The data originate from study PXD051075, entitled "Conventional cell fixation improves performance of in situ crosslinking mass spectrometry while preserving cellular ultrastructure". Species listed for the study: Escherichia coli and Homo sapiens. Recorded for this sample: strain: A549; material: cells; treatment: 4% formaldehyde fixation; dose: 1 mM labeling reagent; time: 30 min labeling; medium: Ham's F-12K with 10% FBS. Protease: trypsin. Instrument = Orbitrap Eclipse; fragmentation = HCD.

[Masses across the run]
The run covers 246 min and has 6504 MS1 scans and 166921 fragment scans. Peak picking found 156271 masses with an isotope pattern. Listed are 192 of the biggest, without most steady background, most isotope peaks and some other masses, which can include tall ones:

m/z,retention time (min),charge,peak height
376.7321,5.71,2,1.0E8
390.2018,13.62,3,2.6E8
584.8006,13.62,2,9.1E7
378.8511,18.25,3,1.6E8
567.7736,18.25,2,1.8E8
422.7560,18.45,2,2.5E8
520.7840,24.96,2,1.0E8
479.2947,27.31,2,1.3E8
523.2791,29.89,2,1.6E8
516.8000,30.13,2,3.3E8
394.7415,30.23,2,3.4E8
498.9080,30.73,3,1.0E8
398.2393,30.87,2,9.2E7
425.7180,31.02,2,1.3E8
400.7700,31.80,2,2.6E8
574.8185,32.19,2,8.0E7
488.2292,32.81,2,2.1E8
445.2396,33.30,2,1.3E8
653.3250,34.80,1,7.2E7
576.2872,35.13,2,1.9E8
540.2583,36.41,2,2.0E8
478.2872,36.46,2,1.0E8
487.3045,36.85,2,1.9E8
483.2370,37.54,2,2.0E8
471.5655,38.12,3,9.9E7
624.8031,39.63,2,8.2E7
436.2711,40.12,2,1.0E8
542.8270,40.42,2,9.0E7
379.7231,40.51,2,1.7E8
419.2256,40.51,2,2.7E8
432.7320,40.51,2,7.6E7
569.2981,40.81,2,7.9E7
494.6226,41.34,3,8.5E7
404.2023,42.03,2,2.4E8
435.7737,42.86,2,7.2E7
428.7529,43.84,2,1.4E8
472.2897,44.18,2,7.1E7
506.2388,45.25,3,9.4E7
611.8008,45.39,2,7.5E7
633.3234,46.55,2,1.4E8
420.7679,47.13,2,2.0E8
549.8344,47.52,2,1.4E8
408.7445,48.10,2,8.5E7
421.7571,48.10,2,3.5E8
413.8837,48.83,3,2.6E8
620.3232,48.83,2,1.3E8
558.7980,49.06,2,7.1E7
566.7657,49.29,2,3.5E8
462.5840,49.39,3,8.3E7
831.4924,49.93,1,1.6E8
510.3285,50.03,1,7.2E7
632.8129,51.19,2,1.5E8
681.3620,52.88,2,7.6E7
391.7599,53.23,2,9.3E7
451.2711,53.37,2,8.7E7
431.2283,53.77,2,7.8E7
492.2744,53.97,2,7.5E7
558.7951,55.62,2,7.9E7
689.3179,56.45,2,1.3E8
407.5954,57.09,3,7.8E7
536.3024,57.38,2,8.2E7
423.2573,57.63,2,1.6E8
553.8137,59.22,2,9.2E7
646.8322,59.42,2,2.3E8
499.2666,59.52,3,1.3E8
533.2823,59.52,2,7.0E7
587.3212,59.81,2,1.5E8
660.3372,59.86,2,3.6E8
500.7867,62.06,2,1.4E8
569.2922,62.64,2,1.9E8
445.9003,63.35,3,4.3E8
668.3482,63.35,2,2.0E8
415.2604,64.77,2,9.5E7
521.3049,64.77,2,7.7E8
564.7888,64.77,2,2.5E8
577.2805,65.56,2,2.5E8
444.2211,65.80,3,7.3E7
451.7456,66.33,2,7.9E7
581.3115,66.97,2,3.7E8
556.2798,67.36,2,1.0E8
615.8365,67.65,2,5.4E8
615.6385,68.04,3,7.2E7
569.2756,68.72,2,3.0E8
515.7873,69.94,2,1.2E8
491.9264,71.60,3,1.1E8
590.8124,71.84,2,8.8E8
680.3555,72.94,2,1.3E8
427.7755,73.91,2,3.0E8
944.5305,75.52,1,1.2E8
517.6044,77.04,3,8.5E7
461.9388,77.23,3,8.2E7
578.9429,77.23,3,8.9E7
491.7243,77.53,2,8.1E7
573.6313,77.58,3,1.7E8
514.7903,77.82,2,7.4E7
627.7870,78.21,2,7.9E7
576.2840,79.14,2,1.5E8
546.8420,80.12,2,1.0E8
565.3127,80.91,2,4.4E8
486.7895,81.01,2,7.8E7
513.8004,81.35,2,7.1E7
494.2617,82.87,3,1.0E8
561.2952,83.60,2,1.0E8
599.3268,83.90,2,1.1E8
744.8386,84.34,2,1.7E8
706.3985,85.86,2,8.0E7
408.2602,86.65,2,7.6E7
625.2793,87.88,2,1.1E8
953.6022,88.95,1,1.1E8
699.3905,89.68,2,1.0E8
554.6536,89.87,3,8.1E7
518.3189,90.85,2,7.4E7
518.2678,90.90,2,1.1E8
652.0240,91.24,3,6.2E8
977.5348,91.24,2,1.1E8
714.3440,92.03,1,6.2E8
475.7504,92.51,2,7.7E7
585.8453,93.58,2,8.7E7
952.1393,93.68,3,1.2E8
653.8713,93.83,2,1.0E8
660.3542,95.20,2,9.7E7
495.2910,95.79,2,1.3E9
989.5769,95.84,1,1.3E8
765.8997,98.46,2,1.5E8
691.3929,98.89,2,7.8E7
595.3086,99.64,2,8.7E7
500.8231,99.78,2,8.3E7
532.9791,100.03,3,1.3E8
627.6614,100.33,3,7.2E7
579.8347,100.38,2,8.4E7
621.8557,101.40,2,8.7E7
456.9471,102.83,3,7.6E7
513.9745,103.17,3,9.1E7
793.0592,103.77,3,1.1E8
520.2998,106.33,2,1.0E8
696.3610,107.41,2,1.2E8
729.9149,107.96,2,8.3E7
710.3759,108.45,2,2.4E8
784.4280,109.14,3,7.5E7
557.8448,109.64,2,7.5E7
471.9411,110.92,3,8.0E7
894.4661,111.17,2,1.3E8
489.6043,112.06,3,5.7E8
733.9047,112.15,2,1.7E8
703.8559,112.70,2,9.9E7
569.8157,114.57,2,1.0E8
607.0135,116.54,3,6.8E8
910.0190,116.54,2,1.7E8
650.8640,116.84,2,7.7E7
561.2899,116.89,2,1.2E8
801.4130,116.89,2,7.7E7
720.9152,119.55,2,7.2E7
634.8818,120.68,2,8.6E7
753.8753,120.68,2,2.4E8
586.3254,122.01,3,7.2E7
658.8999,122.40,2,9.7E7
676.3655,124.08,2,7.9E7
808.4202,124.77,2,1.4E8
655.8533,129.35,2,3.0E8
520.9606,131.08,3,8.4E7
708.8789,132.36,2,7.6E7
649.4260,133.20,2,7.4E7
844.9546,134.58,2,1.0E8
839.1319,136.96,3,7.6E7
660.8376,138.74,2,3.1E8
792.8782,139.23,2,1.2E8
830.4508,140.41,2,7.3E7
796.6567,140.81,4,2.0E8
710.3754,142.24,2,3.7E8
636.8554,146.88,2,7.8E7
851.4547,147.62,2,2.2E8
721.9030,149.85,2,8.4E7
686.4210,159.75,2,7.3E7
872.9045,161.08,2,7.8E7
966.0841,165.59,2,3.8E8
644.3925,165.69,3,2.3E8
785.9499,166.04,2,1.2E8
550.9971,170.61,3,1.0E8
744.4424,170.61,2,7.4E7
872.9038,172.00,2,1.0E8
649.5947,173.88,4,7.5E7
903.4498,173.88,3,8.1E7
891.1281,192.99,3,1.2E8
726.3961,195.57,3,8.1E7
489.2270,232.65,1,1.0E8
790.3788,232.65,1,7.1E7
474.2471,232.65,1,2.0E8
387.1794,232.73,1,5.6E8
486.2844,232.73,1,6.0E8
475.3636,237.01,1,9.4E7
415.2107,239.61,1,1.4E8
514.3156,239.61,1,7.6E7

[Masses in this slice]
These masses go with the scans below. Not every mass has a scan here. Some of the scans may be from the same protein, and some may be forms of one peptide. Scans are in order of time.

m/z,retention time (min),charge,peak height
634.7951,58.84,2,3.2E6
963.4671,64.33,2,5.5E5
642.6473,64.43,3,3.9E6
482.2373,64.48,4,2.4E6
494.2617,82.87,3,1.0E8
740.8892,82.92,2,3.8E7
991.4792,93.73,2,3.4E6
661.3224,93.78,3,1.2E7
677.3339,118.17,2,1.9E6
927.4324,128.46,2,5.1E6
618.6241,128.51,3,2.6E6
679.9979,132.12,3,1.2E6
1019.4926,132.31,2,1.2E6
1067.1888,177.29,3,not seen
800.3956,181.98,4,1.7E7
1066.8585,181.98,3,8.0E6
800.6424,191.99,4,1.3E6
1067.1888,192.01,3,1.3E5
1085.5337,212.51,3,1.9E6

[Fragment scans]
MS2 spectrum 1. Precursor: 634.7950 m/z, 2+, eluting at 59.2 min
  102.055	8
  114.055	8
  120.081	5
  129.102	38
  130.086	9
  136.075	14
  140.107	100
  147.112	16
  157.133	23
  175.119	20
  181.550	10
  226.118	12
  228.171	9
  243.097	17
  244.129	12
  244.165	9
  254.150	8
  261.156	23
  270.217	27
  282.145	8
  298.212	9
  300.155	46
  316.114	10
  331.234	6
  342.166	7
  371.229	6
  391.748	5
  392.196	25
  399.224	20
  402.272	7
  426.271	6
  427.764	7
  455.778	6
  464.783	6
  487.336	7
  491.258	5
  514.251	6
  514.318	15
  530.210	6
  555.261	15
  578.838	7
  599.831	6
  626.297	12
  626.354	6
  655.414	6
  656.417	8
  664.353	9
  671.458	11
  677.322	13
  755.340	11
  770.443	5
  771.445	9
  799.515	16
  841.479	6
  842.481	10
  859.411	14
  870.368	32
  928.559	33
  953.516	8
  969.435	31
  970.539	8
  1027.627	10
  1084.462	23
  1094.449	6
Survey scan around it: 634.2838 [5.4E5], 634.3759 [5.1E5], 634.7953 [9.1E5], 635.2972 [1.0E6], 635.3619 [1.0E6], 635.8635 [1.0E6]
Top hit: K(+56.03)DVDEAYMNK
Confidence in the match: moderate, 70%
Other candidates: (+56.03)-KDVDEAYMNK (very weak, 20%)
Ions assigned (top candidate): imm(E) = 102.06, y1-H2O = 129.10, y1-NH3 = 130.09, imm(Y) = 136.08, y1 = 147.11, a1 = 157.13, y2-NH3 = 244.13, y2 = 261.16, b2-H2O = 282.15, b2 = 300.16, DEA internal = 316.11, a3 = 371.23, y3 = 392.20, b3 = 399.22, b4 = 514.25, y4 = 555.26, y5 = 626.30, y6 = 755.34, y7 = 870.37, y8 = 969.44, y9 = 1084.46

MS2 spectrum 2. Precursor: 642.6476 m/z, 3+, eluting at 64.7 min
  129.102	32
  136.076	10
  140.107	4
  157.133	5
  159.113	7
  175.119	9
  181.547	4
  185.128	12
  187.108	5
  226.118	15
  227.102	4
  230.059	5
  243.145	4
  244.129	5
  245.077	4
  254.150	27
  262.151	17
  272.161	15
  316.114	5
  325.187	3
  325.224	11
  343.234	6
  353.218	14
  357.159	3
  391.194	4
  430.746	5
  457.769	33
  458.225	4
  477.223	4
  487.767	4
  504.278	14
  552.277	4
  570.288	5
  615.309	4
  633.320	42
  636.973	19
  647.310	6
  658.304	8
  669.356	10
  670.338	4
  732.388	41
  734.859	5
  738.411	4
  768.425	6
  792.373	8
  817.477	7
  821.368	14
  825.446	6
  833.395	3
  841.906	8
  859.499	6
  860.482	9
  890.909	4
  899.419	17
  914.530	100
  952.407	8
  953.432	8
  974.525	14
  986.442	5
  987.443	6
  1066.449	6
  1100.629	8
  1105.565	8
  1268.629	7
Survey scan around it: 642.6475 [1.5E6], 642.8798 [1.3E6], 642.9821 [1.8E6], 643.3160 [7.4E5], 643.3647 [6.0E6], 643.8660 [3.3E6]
Top hit: KDVDEAYMNKVELESR
Confidence in the match: very strong, 99%
Other candidates: -
Ions assigned: imm(Y) = 136.08, y1 = 175.12, b2-H2O = 226.12, b2-NH3 = 227.10, NK internal = 243.15, b2 = 244.13, DE internal = 245.08, y2 = 262.15, DEA internal = 316.11, b3-H2O = 325.19, y3 = 391.19, y7²⁺ = 430.75, b4 = 458.23, y8²⁺ = 487.77, y4 = 504.28, y5-H2O = 615.31, y5 = 633.32, precursor-NH3³⁺ = 636.97, b11²⁺ = 647.31, b6 = 658.30, y11²⁺ = 670.34, y6 = 732.39, y12²⁺ = 734.86, y13²⁺ = 792.37, b7 = 821.37, y14-NH3²⁺ = 833.40, y14²⁺ = 841.91, y7 = 860.48, y15-NH3²⁺ = 890.91, y15²⁺ = 899.42, b8 = 952.41, y8 = 974.53, b9 = 1066.45, y9 = 1105.57, y10 = 1268.63
Probably mixed in: LASVPGSQTVVVK (2+, m/z 642.88): b2 = 185.13, b3 = 272.16, y8 = 817.48, y9 = 914.53, y11 = 1100.63

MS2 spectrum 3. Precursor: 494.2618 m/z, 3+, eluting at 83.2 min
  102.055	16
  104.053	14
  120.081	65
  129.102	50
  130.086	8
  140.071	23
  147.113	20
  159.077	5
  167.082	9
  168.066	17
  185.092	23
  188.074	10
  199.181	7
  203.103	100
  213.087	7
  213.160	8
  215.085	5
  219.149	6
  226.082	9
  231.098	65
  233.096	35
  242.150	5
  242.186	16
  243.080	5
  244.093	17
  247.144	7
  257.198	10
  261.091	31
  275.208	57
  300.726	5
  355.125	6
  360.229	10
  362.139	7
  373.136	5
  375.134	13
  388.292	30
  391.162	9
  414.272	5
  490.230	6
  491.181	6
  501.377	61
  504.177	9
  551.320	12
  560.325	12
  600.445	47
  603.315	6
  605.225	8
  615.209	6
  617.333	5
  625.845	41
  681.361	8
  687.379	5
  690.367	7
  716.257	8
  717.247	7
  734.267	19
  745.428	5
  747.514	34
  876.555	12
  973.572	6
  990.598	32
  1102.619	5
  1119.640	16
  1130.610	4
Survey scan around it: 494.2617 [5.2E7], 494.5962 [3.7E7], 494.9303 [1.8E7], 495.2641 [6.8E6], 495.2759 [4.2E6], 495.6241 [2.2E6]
Top hit: TEMENEFVLIKK
Confidence in the match: very strong, 99%
Other candidates: -
Ions assigned: imm(E) = 102.06, imm(M) = 104.05, imm(F) = 120.08, y1-H2O = 129.10, y1-NH3 = 130.09, y1 = 147.11, a2 = 203.10, b2-H2O = 213.09, VL internal = 213.16, FV-CO internal = 219.15, EN-H2O internal = 226.08, b2 = 231.10, EM-CO internal = 233.10, IK internal = 242.19, EM-H2O internal = 243.08, EN internal = 244.09, FV internal = 247.14, y2-H2O = 257.20, EM internal = 261.09, y2 = 275.21, y5²⁺ = 300.73, ENE-H2O internal = 355.13, FVL internal = 360.23, b3 = 362.14, ENE internal = 373.14, MEN internal = 375.13, y3 = 388.29, NEF internal = 391.16, NEFV internal = 490.23, b4 = 491.18, y4 = 501.38, EMEN internal = 504.18, y9-H2O²⁺ = 551.32, y9²⁺ = 560.33, y5 = 600.45, b5 = 605.23, y10-NH3²⁺ = 617.33, y10²⁺ = 625.85, y11-H2O²⁺ = 681.36, y11²⁺ = 690.37, b6-H2O = 716.26, b6-NH3 = 717.25, b6 = 734.27, y6 = 747.51, y7 = 876.56, y8-NH3 = 973.57, y8 = 990.60, y9-NH3 = 1102.62, y9 = 1119.64

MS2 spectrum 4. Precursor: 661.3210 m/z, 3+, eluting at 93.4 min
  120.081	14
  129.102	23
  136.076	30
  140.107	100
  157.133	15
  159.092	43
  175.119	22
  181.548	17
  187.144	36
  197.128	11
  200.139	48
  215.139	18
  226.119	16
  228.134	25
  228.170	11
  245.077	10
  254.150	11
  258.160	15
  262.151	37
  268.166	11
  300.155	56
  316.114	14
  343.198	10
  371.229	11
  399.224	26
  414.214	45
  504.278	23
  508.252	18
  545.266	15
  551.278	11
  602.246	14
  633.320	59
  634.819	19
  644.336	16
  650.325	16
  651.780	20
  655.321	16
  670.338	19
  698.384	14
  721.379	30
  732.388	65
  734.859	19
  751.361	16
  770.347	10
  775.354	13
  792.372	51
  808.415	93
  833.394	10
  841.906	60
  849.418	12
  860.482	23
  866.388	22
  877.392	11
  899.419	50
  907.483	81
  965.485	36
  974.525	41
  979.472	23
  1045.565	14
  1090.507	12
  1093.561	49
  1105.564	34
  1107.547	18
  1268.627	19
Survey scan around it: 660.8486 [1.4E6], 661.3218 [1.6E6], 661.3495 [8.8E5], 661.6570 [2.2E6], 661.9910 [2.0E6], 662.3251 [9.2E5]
Compared with scan 2, this peptide measures about 56.02 Da heavier. The peaks in common include scan 2's y8, y9, y10, y11²⁺, y12²⁺, y13²⁺, y14²⁺ and y15²⁺. Shifted by that mass: scan 2's b2 to 300.16, b7 to 877.39.
Top hit: K(+56.03)DVDEAYMNKVELESR
Confidence in the match: moderate, 80%
Other candidates: (+56.03)-KDVDEAYMNKVELESR (very weak, 10%)
Ions assigned (top candidate): imm(Y) = 136.08, a1 = 157.13, y1 = 175.12, KV internal = 228.17, DE internal = 245.08, y2 = 262.15, b2 = 300.16, DEA internal = 316.11, a3 = 371.23, b3 = 399.22, y4 = 504.28, y5 = 633.32, y10²⁺ = 634.82, precursor-H2O³⁺ = 655.32, y11²⁺ = 670.34, y6 = 732.39, y12²⁺ = 734.86, y13²⁺ = 792.37, y14-NH3²⁺ = 833.39, y14²⁺ = 841.91, y7 = 860.48, b7 = 877.39, y15²⁺ = 899.42, y8 = 974.53, y9 = 1105.56, y10 = 1268.63

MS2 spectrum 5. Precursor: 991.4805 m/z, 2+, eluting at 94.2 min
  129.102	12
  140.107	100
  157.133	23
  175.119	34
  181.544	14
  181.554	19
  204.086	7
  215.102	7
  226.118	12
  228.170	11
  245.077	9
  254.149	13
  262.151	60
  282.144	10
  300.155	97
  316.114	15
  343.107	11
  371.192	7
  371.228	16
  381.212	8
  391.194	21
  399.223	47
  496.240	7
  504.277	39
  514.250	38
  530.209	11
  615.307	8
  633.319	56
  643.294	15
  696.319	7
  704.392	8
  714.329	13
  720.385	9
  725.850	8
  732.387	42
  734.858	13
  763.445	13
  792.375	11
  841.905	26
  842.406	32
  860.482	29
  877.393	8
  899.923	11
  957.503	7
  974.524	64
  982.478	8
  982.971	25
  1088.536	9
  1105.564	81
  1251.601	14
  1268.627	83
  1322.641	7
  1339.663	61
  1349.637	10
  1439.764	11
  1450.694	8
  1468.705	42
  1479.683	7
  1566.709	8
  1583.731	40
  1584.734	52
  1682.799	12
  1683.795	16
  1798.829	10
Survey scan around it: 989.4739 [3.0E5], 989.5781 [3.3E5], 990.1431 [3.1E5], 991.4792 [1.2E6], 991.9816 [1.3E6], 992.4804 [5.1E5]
Relative to scan 2, the neutral mass is about 56.03 Da heavier. Shared peaks include that scan's y6, y7, y8, y9, y10, y12²⁺, y13²⁺ and y14²⁺. Moved by the same mass: that scan's b2 to 300.16, b4 to 514.25, b6 to 714.33, b7 to 877.39.
Top hit: (+56.03)-KDVDEAYMNKVELESR
Confidence in the match: strong, 90%
Other candidates: -
Ions assigned: a1 = 157.13, y1 = 175.12, DV internal = 215.10, KV internal = 228.17, DE internal = 245.08, y2 = 262.15, b2-H2O = 282.14, b2 = 300.16, DEA internal = 316.11, a3 = 371.23, b3-H2O = 381.21, y3 = 391.19, b3 = 399.22, b4-H2O = 496.24, y4 = 504.28, b4 = 514.25, y5-H2O = 615.31, y5 = 633.32, b5 = 643.29, b6-H2O = 696.32, b6 = 714.33, y12-H2O²⁺ = 725.85, y6 = 732.39, y12²⁺ = 734.86, y13²⁺ = 792.38, y14²⁺ = 841.91, y14²⁺ 13C = 842.41, y7 = 860.48, b7 = 877.39, y8-NH3 = 957.50, y8 = 974.52, precursor-H2O²⁺ = 982.48, precursor-NH3²⁺ = 982.97, y9-NH3 = 1088.54, y9 = 1105.56, y10-NH3 = 1251.60, y10 = 1268.63, y11-NH3 = 1322.64, y11 = 1339.66, b11 = 1349.64, y12-H2O = 1450.69, y12 = 1468.71, y13-NH3 = 1566.71, y13 = 1583.73, y13 13C = 1584.73, y14 = 1682.80, y14 13C = 1683.80

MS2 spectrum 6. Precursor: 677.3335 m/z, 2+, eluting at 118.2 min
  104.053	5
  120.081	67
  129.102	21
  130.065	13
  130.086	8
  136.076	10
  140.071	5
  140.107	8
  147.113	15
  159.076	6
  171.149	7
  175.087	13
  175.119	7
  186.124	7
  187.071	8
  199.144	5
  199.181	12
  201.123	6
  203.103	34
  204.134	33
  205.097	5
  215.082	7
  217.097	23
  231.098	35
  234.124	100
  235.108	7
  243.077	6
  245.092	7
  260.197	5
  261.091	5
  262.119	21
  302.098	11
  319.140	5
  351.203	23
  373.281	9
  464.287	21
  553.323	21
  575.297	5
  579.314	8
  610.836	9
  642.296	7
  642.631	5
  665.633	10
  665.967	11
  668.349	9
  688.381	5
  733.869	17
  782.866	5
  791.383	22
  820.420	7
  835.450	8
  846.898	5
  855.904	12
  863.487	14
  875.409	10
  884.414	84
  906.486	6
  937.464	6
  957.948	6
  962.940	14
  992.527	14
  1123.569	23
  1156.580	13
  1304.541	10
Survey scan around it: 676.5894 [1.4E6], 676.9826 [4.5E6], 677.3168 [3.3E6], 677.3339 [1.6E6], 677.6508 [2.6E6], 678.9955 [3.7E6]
Compared with scan 3, the neutral mass is about 127.11 Da lighter. The peaks in common include that scan's b2 and y1. Moved by the same mass: scan 3's y8 to 863.49 (y7 here), y9 to 992.53 (y8 here).
Top hit: TEMEN(+0.98)EFVLIK
Confidence in the match: strong, 95%
Other candidates: -
Ions assigned: imm(M) = 104.05, imm(F) = 120.08, y1-H2O = 129.10, y1-NH3 = 130.09, y1 = 147.11, a2 = 203.10, b2 = 231.10, y2 = 260.20, y3 = 373.28, y7 = 863.49, y8 = 992.53, y9 = 1123.57

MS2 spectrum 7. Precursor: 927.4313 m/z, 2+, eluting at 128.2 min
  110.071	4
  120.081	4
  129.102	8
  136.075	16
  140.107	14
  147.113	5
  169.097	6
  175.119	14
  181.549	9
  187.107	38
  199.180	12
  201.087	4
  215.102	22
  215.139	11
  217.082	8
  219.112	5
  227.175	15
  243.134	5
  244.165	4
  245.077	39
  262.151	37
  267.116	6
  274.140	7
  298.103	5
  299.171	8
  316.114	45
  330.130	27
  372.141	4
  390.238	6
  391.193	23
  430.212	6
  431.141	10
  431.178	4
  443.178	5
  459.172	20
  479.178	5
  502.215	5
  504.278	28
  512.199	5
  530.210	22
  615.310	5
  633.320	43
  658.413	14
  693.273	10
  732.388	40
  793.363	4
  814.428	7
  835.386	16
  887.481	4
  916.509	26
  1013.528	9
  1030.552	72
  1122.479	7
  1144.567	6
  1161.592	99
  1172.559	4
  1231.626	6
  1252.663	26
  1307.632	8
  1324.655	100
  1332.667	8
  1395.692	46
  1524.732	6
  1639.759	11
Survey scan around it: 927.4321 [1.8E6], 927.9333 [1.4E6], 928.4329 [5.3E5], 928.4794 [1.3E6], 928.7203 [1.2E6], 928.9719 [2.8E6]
Compared with scan 5, the neutral mass is about 128.10 Da lighter. The peaks in common include that scan's y1, y2, y3, y4, y5 and y6.
Top hit: DVDEAYMNK(+56.03)VELESR
Confidence in the match: strong, 90%
Other candidates: -
Ions assigned: imm(Y) = 136.08, y1 = 175.12, a2 = 187.11, EA internal = 201.09, b2 = 215.10, EL-CO internal = 215.14, ES internal = 217.08, EL internal = 243.13, DE internal = 245.08, y2 = 262.15, DEA-H2O internal = 298.10, NK(+56.03) internal = 299.17, DEA internal = 316.11, b3 = 330.13, y3 = 391.19, MNK(+56.03) internal = 430.21, a4 = 431.18, b4 = 459.17, DEAY internal = 479.18, a5 = 502.22, y4 = 504.28, b5-H2O = 512.20, b5 = 530.21, y5-H2O = 615.31, y5 = 633.32, b6 = 693.27, y6 = 732.39, y7 = 916.51, y8-NH3 = 1013.53, y8 = 1030.55, b9 = 1122.48, y9-NH3 = 1144.57, y9 = 1161.59, y10-NH3 = 1307.63, y10 = 1324.66, y11 = 1395.69, y12 = 1524.73, y13 = 1639.76

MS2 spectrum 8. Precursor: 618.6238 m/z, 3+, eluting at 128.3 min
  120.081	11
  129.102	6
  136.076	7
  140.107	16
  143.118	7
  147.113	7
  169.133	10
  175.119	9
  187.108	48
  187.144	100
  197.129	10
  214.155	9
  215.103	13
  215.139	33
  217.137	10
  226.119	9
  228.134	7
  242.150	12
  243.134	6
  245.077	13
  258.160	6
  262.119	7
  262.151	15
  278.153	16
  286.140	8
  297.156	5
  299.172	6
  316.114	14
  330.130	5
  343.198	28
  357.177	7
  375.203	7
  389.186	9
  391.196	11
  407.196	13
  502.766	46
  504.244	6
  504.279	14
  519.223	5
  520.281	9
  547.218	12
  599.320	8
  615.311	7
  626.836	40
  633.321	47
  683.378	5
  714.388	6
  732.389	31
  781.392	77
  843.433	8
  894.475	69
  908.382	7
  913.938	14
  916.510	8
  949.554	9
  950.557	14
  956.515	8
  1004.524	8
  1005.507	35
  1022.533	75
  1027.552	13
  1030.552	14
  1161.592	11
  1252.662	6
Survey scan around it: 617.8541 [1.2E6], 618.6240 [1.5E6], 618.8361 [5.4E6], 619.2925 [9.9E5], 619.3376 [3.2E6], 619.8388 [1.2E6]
Same neutral mass as scan 7, in a different charge state and at about the same time. The peaks in common include that scan's y2, y3, y4, y5, y6, y7, y8 and y9.
Top hit: DVDEAYMNK(+56.03)VELESR
Confidence in the match: strong, 90%
Other candidates: -
Ions assigned: imm(Y) = 136.08, y1 = 175.12, a2 = 187.11, b2 = 215.10, y2 = 262.15, DEA internal = 316.11, b3 = 330.13, y3 = 391.20, y4 = 504.28, y5-H2O = 615.31, y5 = 633.32, y6 = 732.39, y7 = 916.51, y8 = 1030.55, y9 = 1161.59

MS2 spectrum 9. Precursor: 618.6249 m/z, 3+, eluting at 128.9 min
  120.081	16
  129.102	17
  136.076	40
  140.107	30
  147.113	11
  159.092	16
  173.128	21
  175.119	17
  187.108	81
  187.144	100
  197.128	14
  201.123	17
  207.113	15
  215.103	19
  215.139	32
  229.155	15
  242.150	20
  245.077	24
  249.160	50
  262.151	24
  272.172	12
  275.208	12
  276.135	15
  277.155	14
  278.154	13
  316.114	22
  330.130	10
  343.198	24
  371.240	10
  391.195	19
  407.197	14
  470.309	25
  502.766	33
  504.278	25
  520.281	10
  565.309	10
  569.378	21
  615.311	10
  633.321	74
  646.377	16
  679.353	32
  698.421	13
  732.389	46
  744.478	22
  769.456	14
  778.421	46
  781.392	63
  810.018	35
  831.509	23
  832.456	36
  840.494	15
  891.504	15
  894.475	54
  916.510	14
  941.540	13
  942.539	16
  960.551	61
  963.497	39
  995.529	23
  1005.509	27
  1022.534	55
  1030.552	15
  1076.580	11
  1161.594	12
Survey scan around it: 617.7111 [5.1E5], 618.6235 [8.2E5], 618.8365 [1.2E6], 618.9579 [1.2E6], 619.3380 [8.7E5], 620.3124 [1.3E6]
The same precursor as scan 8. The peaks in common include scan 8's y2, y3, y4, y5, y6, y7, y8 and y9.
Top hit: DVDEAYMNK(+56.03)VELESR
Confidence in the match: strong, 90%
Other candidates: -
Ions assigned: imm(Y) = 136.08, y1 = 175.12, a2 = 187.11, b2 = 215.10, y2 = 262.15, DEA internal = 316.11, b3 = 330.13, y3 = 391.20, y4 = 504.28, y5-H2O = 615.31, y5 = 633.32, y6 = 732.39, y7 = 916.51, y8 = 1030.55, y9 = 1161.59

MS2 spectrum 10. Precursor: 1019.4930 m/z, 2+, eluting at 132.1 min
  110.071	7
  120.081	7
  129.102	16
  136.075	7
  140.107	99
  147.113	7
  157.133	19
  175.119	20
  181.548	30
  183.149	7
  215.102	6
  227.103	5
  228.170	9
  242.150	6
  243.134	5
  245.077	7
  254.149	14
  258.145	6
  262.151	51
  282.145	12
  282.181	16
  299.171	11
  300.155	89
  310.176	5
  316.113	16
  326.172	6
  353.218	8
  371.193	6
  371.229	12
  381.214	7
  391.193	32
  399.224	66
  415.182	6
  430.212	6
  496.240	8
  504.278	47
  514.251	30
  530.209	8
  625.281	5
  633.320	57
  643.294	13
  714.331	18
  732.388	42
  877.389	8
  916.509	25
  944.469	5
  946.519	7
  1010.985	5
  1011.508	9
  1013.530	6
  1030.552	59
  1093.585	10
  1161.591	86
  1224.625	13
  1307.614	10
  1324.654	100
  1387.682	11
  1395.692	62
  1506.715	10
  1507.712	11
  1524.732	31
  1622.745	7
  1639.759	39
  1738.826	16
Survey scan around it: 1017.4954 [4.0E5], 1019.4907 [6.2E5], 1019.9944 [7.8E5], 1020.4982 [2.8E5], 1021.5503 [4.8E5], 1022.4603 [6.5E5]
Relative to scan 5, the neutral mass is about 56.03 Da heavier. Recurring here: that scan's b6, b7, y1, y2, y3, y4, y5 and y6. Shifted by that mass: that scan's y7 to 916.51, y8 to 1030.55, y9 to 1161.59, y10 to 1324.65, y11 to 1395.69.
Top hit: K(+56.03)DVDEAYMNK(+56.03)VELESR
Confidence in the match: weak, 55%
Other candidates: (+56.03)-KDVDEAYMNK(+56.03)VELESR (very weak, 30%)
Ions assigned (top candidate): imm(Y) = 136.08, a1 = 157.13, y1 = 175.12, DV internal = 215.10, EL internal = 243.13, DE internal = 245.08, y2 = 262.15, b2-H2O = 282.15, NK(+56.03) internal = 299.17, b2 = 300.16, DEA internal = 316.11, a3 = 371.23, b3-H2O = 381.21, y3 = 391.19, b3 = 399.22, VDEA internal = 415.18, MNK(+56.03) internal = 430.21, b4-H2O = 496.24, y4 = 504.28, b4 = 514.25, b5-H2O = 625.28, y5 = 633.32, b5 = 643.29, b6 = 714.33, y6 = 732.39, b7 = 877.39, y7 = 916.51, precursor-NH3²⁺ = 1010.99, y8-NH3 = 1013.53, y8 = 1030.55, y9 = 1161.59, y10 = 1324.65, y11 = 1395.69, y12-H2O = 1506.72, y12-NH3 = 1507.71, y12 = 1524.73, y13-NH3 = 1622.75, y13 = 1639.76, y14 = 1738.83

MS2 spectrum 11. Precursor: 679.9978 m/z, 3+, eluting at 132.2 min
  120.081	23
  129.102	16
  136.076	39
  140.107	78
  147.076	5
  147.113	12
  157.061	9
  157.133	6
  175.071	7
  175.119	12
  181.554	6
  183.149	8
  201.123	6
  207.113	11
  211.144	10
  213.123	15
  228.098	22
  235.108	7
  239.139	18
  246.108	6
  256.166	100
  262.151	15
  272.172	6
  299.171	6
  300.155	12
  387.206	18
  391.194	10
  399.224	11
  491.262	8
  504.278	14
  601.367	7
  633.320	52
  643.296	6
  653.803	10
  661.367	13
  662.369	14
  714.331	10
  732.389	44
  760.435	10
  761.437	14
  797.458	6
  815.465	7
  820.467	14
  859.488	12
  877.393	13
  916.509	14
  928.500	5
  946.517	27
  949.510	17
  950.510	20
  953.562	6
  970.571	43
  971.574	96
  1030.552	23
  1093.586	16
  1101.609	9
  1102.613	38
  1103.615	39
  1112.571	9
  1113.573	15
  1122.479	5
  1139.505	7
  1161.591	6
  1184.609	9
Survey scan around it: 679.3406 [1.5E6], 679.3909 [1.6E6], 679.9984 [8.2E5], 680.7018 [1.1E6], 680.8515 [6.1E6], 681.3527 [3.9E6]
Against scan 5, this peptide measures about 56.03 Da heavier. Shared peaks include scan 5's b6, b7, y1, y2, y3, y4, y5 and y6. Shifted by that mass: scan 5's y7 to 916.51, y8 to 1030.55, y9 to 1161.59.
Top hit: K(+56.03)DVDEAYMNK(+56.03)VELESR
Confidence in the match: moderate, 65%
Other candidates: (+56.03)-KDVDEAYMNK(+56.03)VELESR (very weak, 10%)
Ions assigned (top candidate): imm(Y) = 136.08, a1 = 157.13, y1 = 175.12, y2 = 262.15, b2 = 300.16, y3 = 391.19, b3 = 399.22, y4 = 504.28, y5 = 633.32, b5 = 643.30, b10²⁺ = 653.80, b6 = 714.33, y6 = 732.39, b7 = 877.39, y7 = 916.51, y8 = 1030.55, b9 = 1122.48, y9 = 1161.59

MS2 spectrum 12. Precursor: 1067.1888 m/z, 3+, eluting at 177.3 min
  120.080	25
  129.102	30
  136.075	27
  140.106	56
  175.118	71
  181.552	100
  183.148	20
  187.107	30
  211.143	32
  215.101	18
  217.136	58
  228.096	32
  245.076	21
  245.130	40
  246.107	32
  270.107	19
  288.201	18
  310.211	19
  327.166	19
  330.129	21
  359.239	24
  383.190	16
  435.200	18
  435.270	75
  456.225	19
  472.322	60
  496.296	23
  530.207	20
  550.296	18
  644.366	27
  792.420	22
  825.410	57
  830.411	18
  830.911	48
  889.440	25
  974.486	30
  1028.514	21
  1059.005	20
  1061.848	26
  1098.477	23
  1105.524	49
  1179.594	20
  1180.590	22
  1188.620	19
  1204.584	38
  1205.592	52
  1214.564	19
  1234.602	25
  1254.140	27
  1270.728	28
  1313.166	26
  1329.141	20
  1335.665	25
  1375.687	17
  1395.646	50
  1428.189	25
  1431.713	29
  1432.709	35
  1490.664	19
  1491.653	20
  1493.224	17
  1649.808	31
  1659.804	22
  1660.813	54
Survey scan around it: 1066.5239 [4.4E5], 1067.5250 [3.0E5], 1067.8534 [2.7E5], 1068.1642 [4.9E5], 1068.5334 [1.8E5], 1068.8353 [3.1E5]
Relative to scan 9, the neutral mass is about 1345.69 Da heavier. The peaks in common include that scan's b2, b3 and y1.
Top hit: DVDEAYMNKVELESRLEGLTDEIN(+0.98)FLR
Confidence in the match: strong, 90%
Other candidates: -
Ions assigned: imm(F) = 120.08, imm(Y) = 136.08, y1 = 175.12, a2 = 187.11, b2 = 215.10, y2 = 288.20, b3 = 330.13, y3 = 435.27, b5 = 530.21, y4 = 550.30, y6 = 792.42, y7-H2O = 889.44, y20²⁺ = 1188.62, y21²⁺ = 1254.14, y22²⁺ = 1335.67, y25²⁺ = 1493.22

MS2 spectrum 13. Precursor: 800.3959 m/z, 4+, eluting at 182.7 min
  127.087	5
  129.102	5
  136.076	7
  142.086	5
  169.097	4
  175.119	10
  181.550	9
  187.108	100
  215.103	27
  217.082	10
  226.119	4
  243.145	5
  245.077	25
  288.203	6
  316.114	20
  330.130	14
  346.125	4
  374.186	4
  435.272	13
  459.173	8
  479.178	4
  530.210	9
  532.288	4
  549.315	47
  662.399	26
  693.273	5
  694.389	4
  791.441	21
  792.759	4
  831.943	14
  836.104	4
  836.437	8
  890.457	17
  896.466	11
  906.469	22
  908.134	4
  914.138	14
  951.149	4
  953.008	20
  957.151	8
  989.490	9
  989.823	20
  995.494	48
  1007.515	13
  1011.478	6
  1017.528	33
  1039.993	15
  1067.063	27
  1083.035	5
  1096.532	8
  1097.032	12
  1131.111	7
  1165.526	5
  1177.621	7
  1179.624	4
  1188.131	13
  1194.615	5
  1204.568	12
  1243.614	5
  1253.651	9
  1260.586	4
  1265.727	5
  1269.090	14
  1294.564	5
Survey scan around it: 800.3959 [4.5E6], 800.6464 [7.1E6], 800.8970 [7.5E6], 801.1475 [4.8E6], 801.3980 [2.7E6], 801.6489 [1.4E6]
Relative to scan 12, this peptide measures about 0.99 Da lighter. The peaks in common include scan 12's b2, b3, b5, y1, y2 and y3. Moved by the same mass, divided by the ion's charge: scan 12's y4 to 549.32, y6 to 791.44, y20²⁺ to 1188.13, y21²⁺ to 1253.65.
Top hit: DVDEAYMNKVELESRLEGLTDEINFLR
Confidence in the match: very strong, 99%
Other candidates: -
Ions assigned: imm(Y) = 136.08, y1 = 175.12, a2 = 187.11, b2 = 215.10, ES internal = 217.08, NK internal = 243.15, DE internal = 245.08, y2 = 288.20, DEA internal = 316.11, b3 = 330.13, TDE internal = 346.13, MNK internal = 374.19, y3 = 435.27, b4 = 459.17, DEAY internal = 479.18, b5 = 530.21, y4-NH3 = 532.29, y4 = 549.32, y5 = 662.40, b6 = 693.27, y6 = 791.44, y14²⁺ = 831.94, y21³⁺ = 836.10, y21³⁺ 13C = 836.44, y22³⁺ = 890.46, y15²⁺ = 896.47, y7 = 906.47, y23³⁺ = 914.14, y16²⁺ = 953.01, y24³⁺ = 957.15, y25³⁺ = 995.49, y8 = 1007.52, b17²⁺ = 1011.48, y17²⁺ = 1017.53, b18²⁺ = 1039.99, y18²⁺ = 1067.06, b19²⁺ = 1096.53, b19²⁺ 13C = 1097.03, y19²⁺ = 1131.11, b10 = 1165.53, y10 = 1177.62, y20-NH3²⁺ = 1179.62, y20²⁺ = 1188.13, b21²⁺ = 1204.57, y21²⁺ = 1253.65, b22-NH3²⁺ = 1260.59, b22²⁺ = 1269.09, b11 = 1294.56

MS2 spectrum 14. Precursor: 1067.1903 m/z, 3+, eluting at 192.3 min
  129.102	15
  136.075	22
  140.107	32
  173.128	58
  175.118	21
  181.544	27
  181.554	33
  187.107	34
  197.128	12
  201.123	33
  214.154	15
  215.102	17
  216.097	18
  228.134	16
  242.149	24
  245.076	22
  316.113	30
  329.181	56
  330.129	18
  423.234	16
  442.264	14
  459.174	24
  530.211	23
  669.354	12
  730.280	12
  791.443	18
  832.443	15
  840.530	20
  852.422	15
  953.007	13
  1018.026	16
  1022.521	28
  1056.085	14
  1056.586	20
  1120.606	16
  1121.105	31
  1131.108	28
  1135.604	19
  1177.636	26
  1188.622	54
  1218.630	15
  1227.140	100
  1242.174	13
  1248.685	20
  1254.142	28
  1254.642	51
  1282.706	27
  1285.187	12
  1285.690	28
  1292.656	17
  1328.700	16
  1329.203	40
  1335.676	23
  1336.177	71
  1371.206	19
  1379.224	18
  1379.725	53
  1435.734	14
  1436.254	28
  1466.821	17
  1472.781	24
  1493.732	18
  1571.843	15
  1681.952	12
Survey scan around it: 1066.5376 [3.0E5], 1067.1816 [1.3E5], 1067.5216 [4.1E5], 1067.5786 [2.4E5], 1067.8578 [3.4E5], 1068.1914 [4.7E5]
The same precursor as scan 12, but 15 min later. A modification may sit on another residue here, which would move the fragments between the two sites. Recurring here: scan 12's b2, b3, b5, y1, y20²⁺, y21²⁺ and y22²⁺.
Top hit: DVDEAYMN(+0.98)KVELESRLEGLTDEINFLR
Confidence in the match: strong, 85%
Other candidates: -
Ions assigned: imm(Y) = 136.08, y1 = 175.12, a2 = 187.11, b2 = 215.10, DEA internal = 316.11, b3 = 330.13, b4 = 459.17, b5 = 530.21, y6 = 791.44, y16²⁺ = 953.01, y9 = 1120.61, y19²⁺ = 1131.11, y10 = 1177.64, y20²⁺ = 1188.62, y21²⁺ = 1254.14, y21²⁺ 13C = 1254.64, y22²⁺ = 1335.68, y22²⁺ 13C = 1336.18, y23²⁺ = 1371.21, y24²⁺ = 1435.73

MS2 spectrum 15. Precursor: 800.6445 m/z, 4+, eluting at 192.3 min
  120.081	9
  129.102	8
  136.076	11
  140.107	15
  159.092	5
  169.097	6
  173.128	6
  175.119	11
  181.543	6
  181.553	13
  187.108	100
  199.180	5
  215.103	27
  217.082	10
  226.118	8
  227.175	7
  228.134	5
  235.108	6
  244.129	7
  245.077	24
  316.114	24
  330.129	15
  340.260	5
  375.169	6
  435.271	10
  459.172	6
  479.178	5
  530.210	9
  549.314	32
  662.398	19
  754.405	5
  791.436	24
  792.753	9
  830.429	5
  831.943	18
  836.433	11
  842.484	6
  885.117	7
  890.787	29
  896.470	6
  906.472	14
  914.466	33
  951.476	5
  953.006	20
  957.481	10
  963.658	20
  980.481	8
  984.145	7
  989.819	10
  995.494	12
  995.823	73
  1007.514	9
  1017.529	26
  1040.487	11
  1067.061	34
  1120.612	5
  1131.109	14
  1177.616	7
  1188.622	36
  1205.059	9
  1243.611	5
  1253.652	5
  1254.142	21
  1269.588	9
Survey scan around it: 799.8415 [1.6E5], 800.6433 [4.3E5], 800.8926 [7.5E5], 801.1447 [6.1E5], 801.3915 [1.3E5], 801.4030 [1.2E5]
The same neutral mass as scan 14, at another charge and at about the same time. The peaks in common include that scan's b5, y1, y6, y10, y16²⁺, y19²⁺, y20²⁺ and y21²⁺.
Top hit: DVDEAYMN(+0.98)KVELESRLEGLTDEINFLR
Confidence in the match: strong, 95%
Other candidates: -
Ions assigned: imm(F) = 120.08, imm(Y) = 136.08, y1 = 175.12, a2 = 187.11, b2 = 215.10, ES internal = 217.08, IN internal = 228.13, AY internal = 235.11, N(+0.98)K internal = 244.13, DE internal = 245.08, DEA internal = 316.11, b3 = 330.13, MN(+0.98)K internal = 375.17, y3 = 435.27, b4 = 459.17, DEAY internal = 479.18, b5 = 530.21, y4 = 549.31, y5 = 662.40, y19³⁺ = 754.41, y6 = 791.44, y20³⁺ = 792.75, y14²⁺ = 831.94, y21³⁺ = 836.43, y22³⁺ = 890.79, y15²⁺ = 896.47, y7 = 906.47, y23³⁺ = 914.47, y16²⁺ = 953.01, y24³⁺ = 957.48, y25³⁺ = 995.82, y8 = 1007.51, y17²⁺ = 1017.53, b18²⁺ = 1040.49, y18²⁺ = 1067.06, y19²⁺ = 1131.11, y10 = 1177.62, y20²⁺ = 1188.62, b21²⁺ = 1205.06, y21²⁺ = 1254.14, b22²⁺ = 1269.59

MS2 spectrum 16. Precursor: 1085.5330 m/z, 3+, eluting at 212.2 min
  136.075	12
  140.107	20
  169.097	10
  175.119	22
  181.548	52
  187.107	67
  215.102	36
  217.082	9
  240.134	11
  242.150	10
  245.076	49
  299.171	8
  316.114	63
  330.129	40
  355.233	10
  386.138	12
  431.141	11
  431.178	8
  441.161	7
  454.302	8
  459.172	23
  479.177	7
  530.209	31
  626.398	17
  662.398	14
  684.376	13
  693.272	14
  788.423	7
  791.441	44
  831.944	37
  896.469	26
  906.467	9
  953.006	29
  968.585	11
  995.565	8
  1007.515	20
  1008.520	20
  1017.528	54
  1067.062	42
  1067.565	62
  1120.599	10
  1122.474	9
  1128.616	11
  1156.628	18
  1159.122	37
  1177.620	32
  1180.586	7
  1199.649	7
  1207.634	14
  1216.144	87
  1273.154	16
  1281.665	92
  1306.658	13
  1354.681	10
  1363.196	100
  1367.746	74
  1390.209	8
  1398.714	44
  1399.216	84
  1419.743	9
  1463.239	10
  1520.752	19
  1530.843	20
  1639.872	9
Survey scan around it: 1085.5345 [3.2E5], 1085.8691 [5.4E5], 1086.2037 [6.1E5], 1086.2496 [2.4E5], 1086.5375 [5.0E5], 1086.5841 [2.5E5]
Relative to scan 13, this peptide measures about 56.02 Da heavier. The peaks in common include that scan's y7, y8, y10, y14²⁺, y15²⁺, y16²⁺, y17²⁺ and y18²⁺. Moved by the same mass, divided by the ion's charge: that scan's y19²⁺ to 1159.12, y20²⁺ to 1216.14, y21²⁺ to 1281.67.
Top hit: DVDEAYMNK(+56.03)VELESRLEGLTDEINFLR
Confidence in the match: strong, 90%
Other candidates: -
Ions assigned: imm(Y) = 136.08, y1 = 175.12, a2 = 187.11, b2 = 215.10, ES internal = 217.08, DE internal = 245.08, NK(+56.03) internal = 299.17, DEA internal = 316.11, b3 = 330.13, a4 = 431.18, b4-H2O = 441.16, b4 = 459.17, DEAY internal = 479.18, b5 = 530.21, y5 = 662.40, b6 = 693.27, y13²⁺ = 788.42, y6 = 791.44, y14²⁺ = 831.94, y15²⁺ = 896.47, y7 = 906.47, y16²⁺ = 953.01, y8 = 1007.52, y17-H2O²⁺ = 1008.52, y17²⁺ = 1017.53, y18²⁺ = 1067.06, y18²⁺ 13C = 1067.57, y9 = 1120.60, b9 = 1122.47, y19²⁺ = 1159.12, y10 = 1177.62, y20-NH3²⁺ = 1207.63, y20²⁺ = 1216.14, y21-NH3²⁺ = 1273.15, y21²⁺ = 1281.67, y11 = 1306.66, y22-NH3²⁺ = 1354.68, y22²⁺ = 1363.20, y23-NH3²⁺ = 1390.21, y23²⁺ = 1398.71, y23²⁺ 13C = 1399.22, y12 = 1419.74, y24²⁺ = 1463.24, y25²⁺ = 1520.75

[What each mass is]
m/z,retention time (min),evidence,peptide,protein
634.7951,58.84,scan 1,K(+56.03)DVDEAYMNK (site uncertain),KRT8 (or a close relative)
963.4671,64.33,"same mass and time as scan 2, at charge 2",KDVDEAYMNKVELESR,KRT8 (or a close relative)
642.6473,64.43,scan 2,KDVDEAYMNKVELESR,KRT8 (or a close relative)
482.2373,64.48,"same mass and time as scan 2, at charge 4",KDVDEAYMNKVELESR,KRT8 (or a close relative)
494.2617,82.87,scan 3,TEMENEFVLIKK,KRT8 (or a close relative)
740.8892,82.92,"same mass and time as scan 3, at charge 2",TEMENEFVLIKK,KRT8 (or a close relative)
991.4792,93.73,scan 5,(+56.03)-KDVDEAYMNKVELESR,KRT8 (or a close relative)
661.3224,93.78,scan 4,K(+56.03)DVDEAYMNKVELESR (site uncertain),KRT8 (or a close relative)
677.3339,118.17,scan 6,TEMEN(+0.98)EFVLIK,KRT8 (or a close relative)
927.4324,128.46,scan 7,DVDEAYMNK(+56.03)VELESR,KRT8 (or a close relative)
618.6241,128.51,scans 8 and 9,DVDEAYMNK(+56.03)VELESR,KRT8 (or a close relative)
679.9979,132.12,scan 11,K(+56.03)DVDEAYMNK(+56.03)VELESR (uncertain),"KRT8 (or a close relative), if the peptide is right"
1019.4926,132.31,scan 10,K(+56.03)DVDEAYMNK(+56.03)VELESR (site uncertain),KRT8 (or a close relative)
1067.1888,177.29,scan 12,DVDEAYMNKVELESRLEGLTDEIN(+0.98)FLR,KRT8 (or a close relative)
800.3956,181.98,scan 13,DVDEAYMNKVELESRLEGLTDEINFLR,KRT8 (or a close relative)
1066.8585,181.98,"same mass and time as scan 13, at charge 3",DVDEAYMNKVELESRLEGLTDEINFLR,KRT8 (or a close relative)
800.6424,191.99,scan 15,DVDEAYMN(+0.98)KVELESRLEGLTDEINFLR,KRT8 (or a close relative)
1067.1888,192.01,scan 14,DVDEAYMN(+0.98)KVELESRLEGLTDEINFLR,KRT8 (or a close relative)
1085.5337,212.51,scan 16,DVDEAYMNK(+56.03)VELESRLEGLTDEINFLR,KRT8 (or a close relative)

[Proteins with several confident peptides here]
- Scans 1, 2, 3, 4, 5, 6, 7, 8, 9, 10, 12, 13, 14, 15 and 16: 6 peptides of Keratin, type II cytoskeletal 8 (KRT8, P05787). These scans cover residues 187-225 of its 483 residues. Scan 11 may belong here too.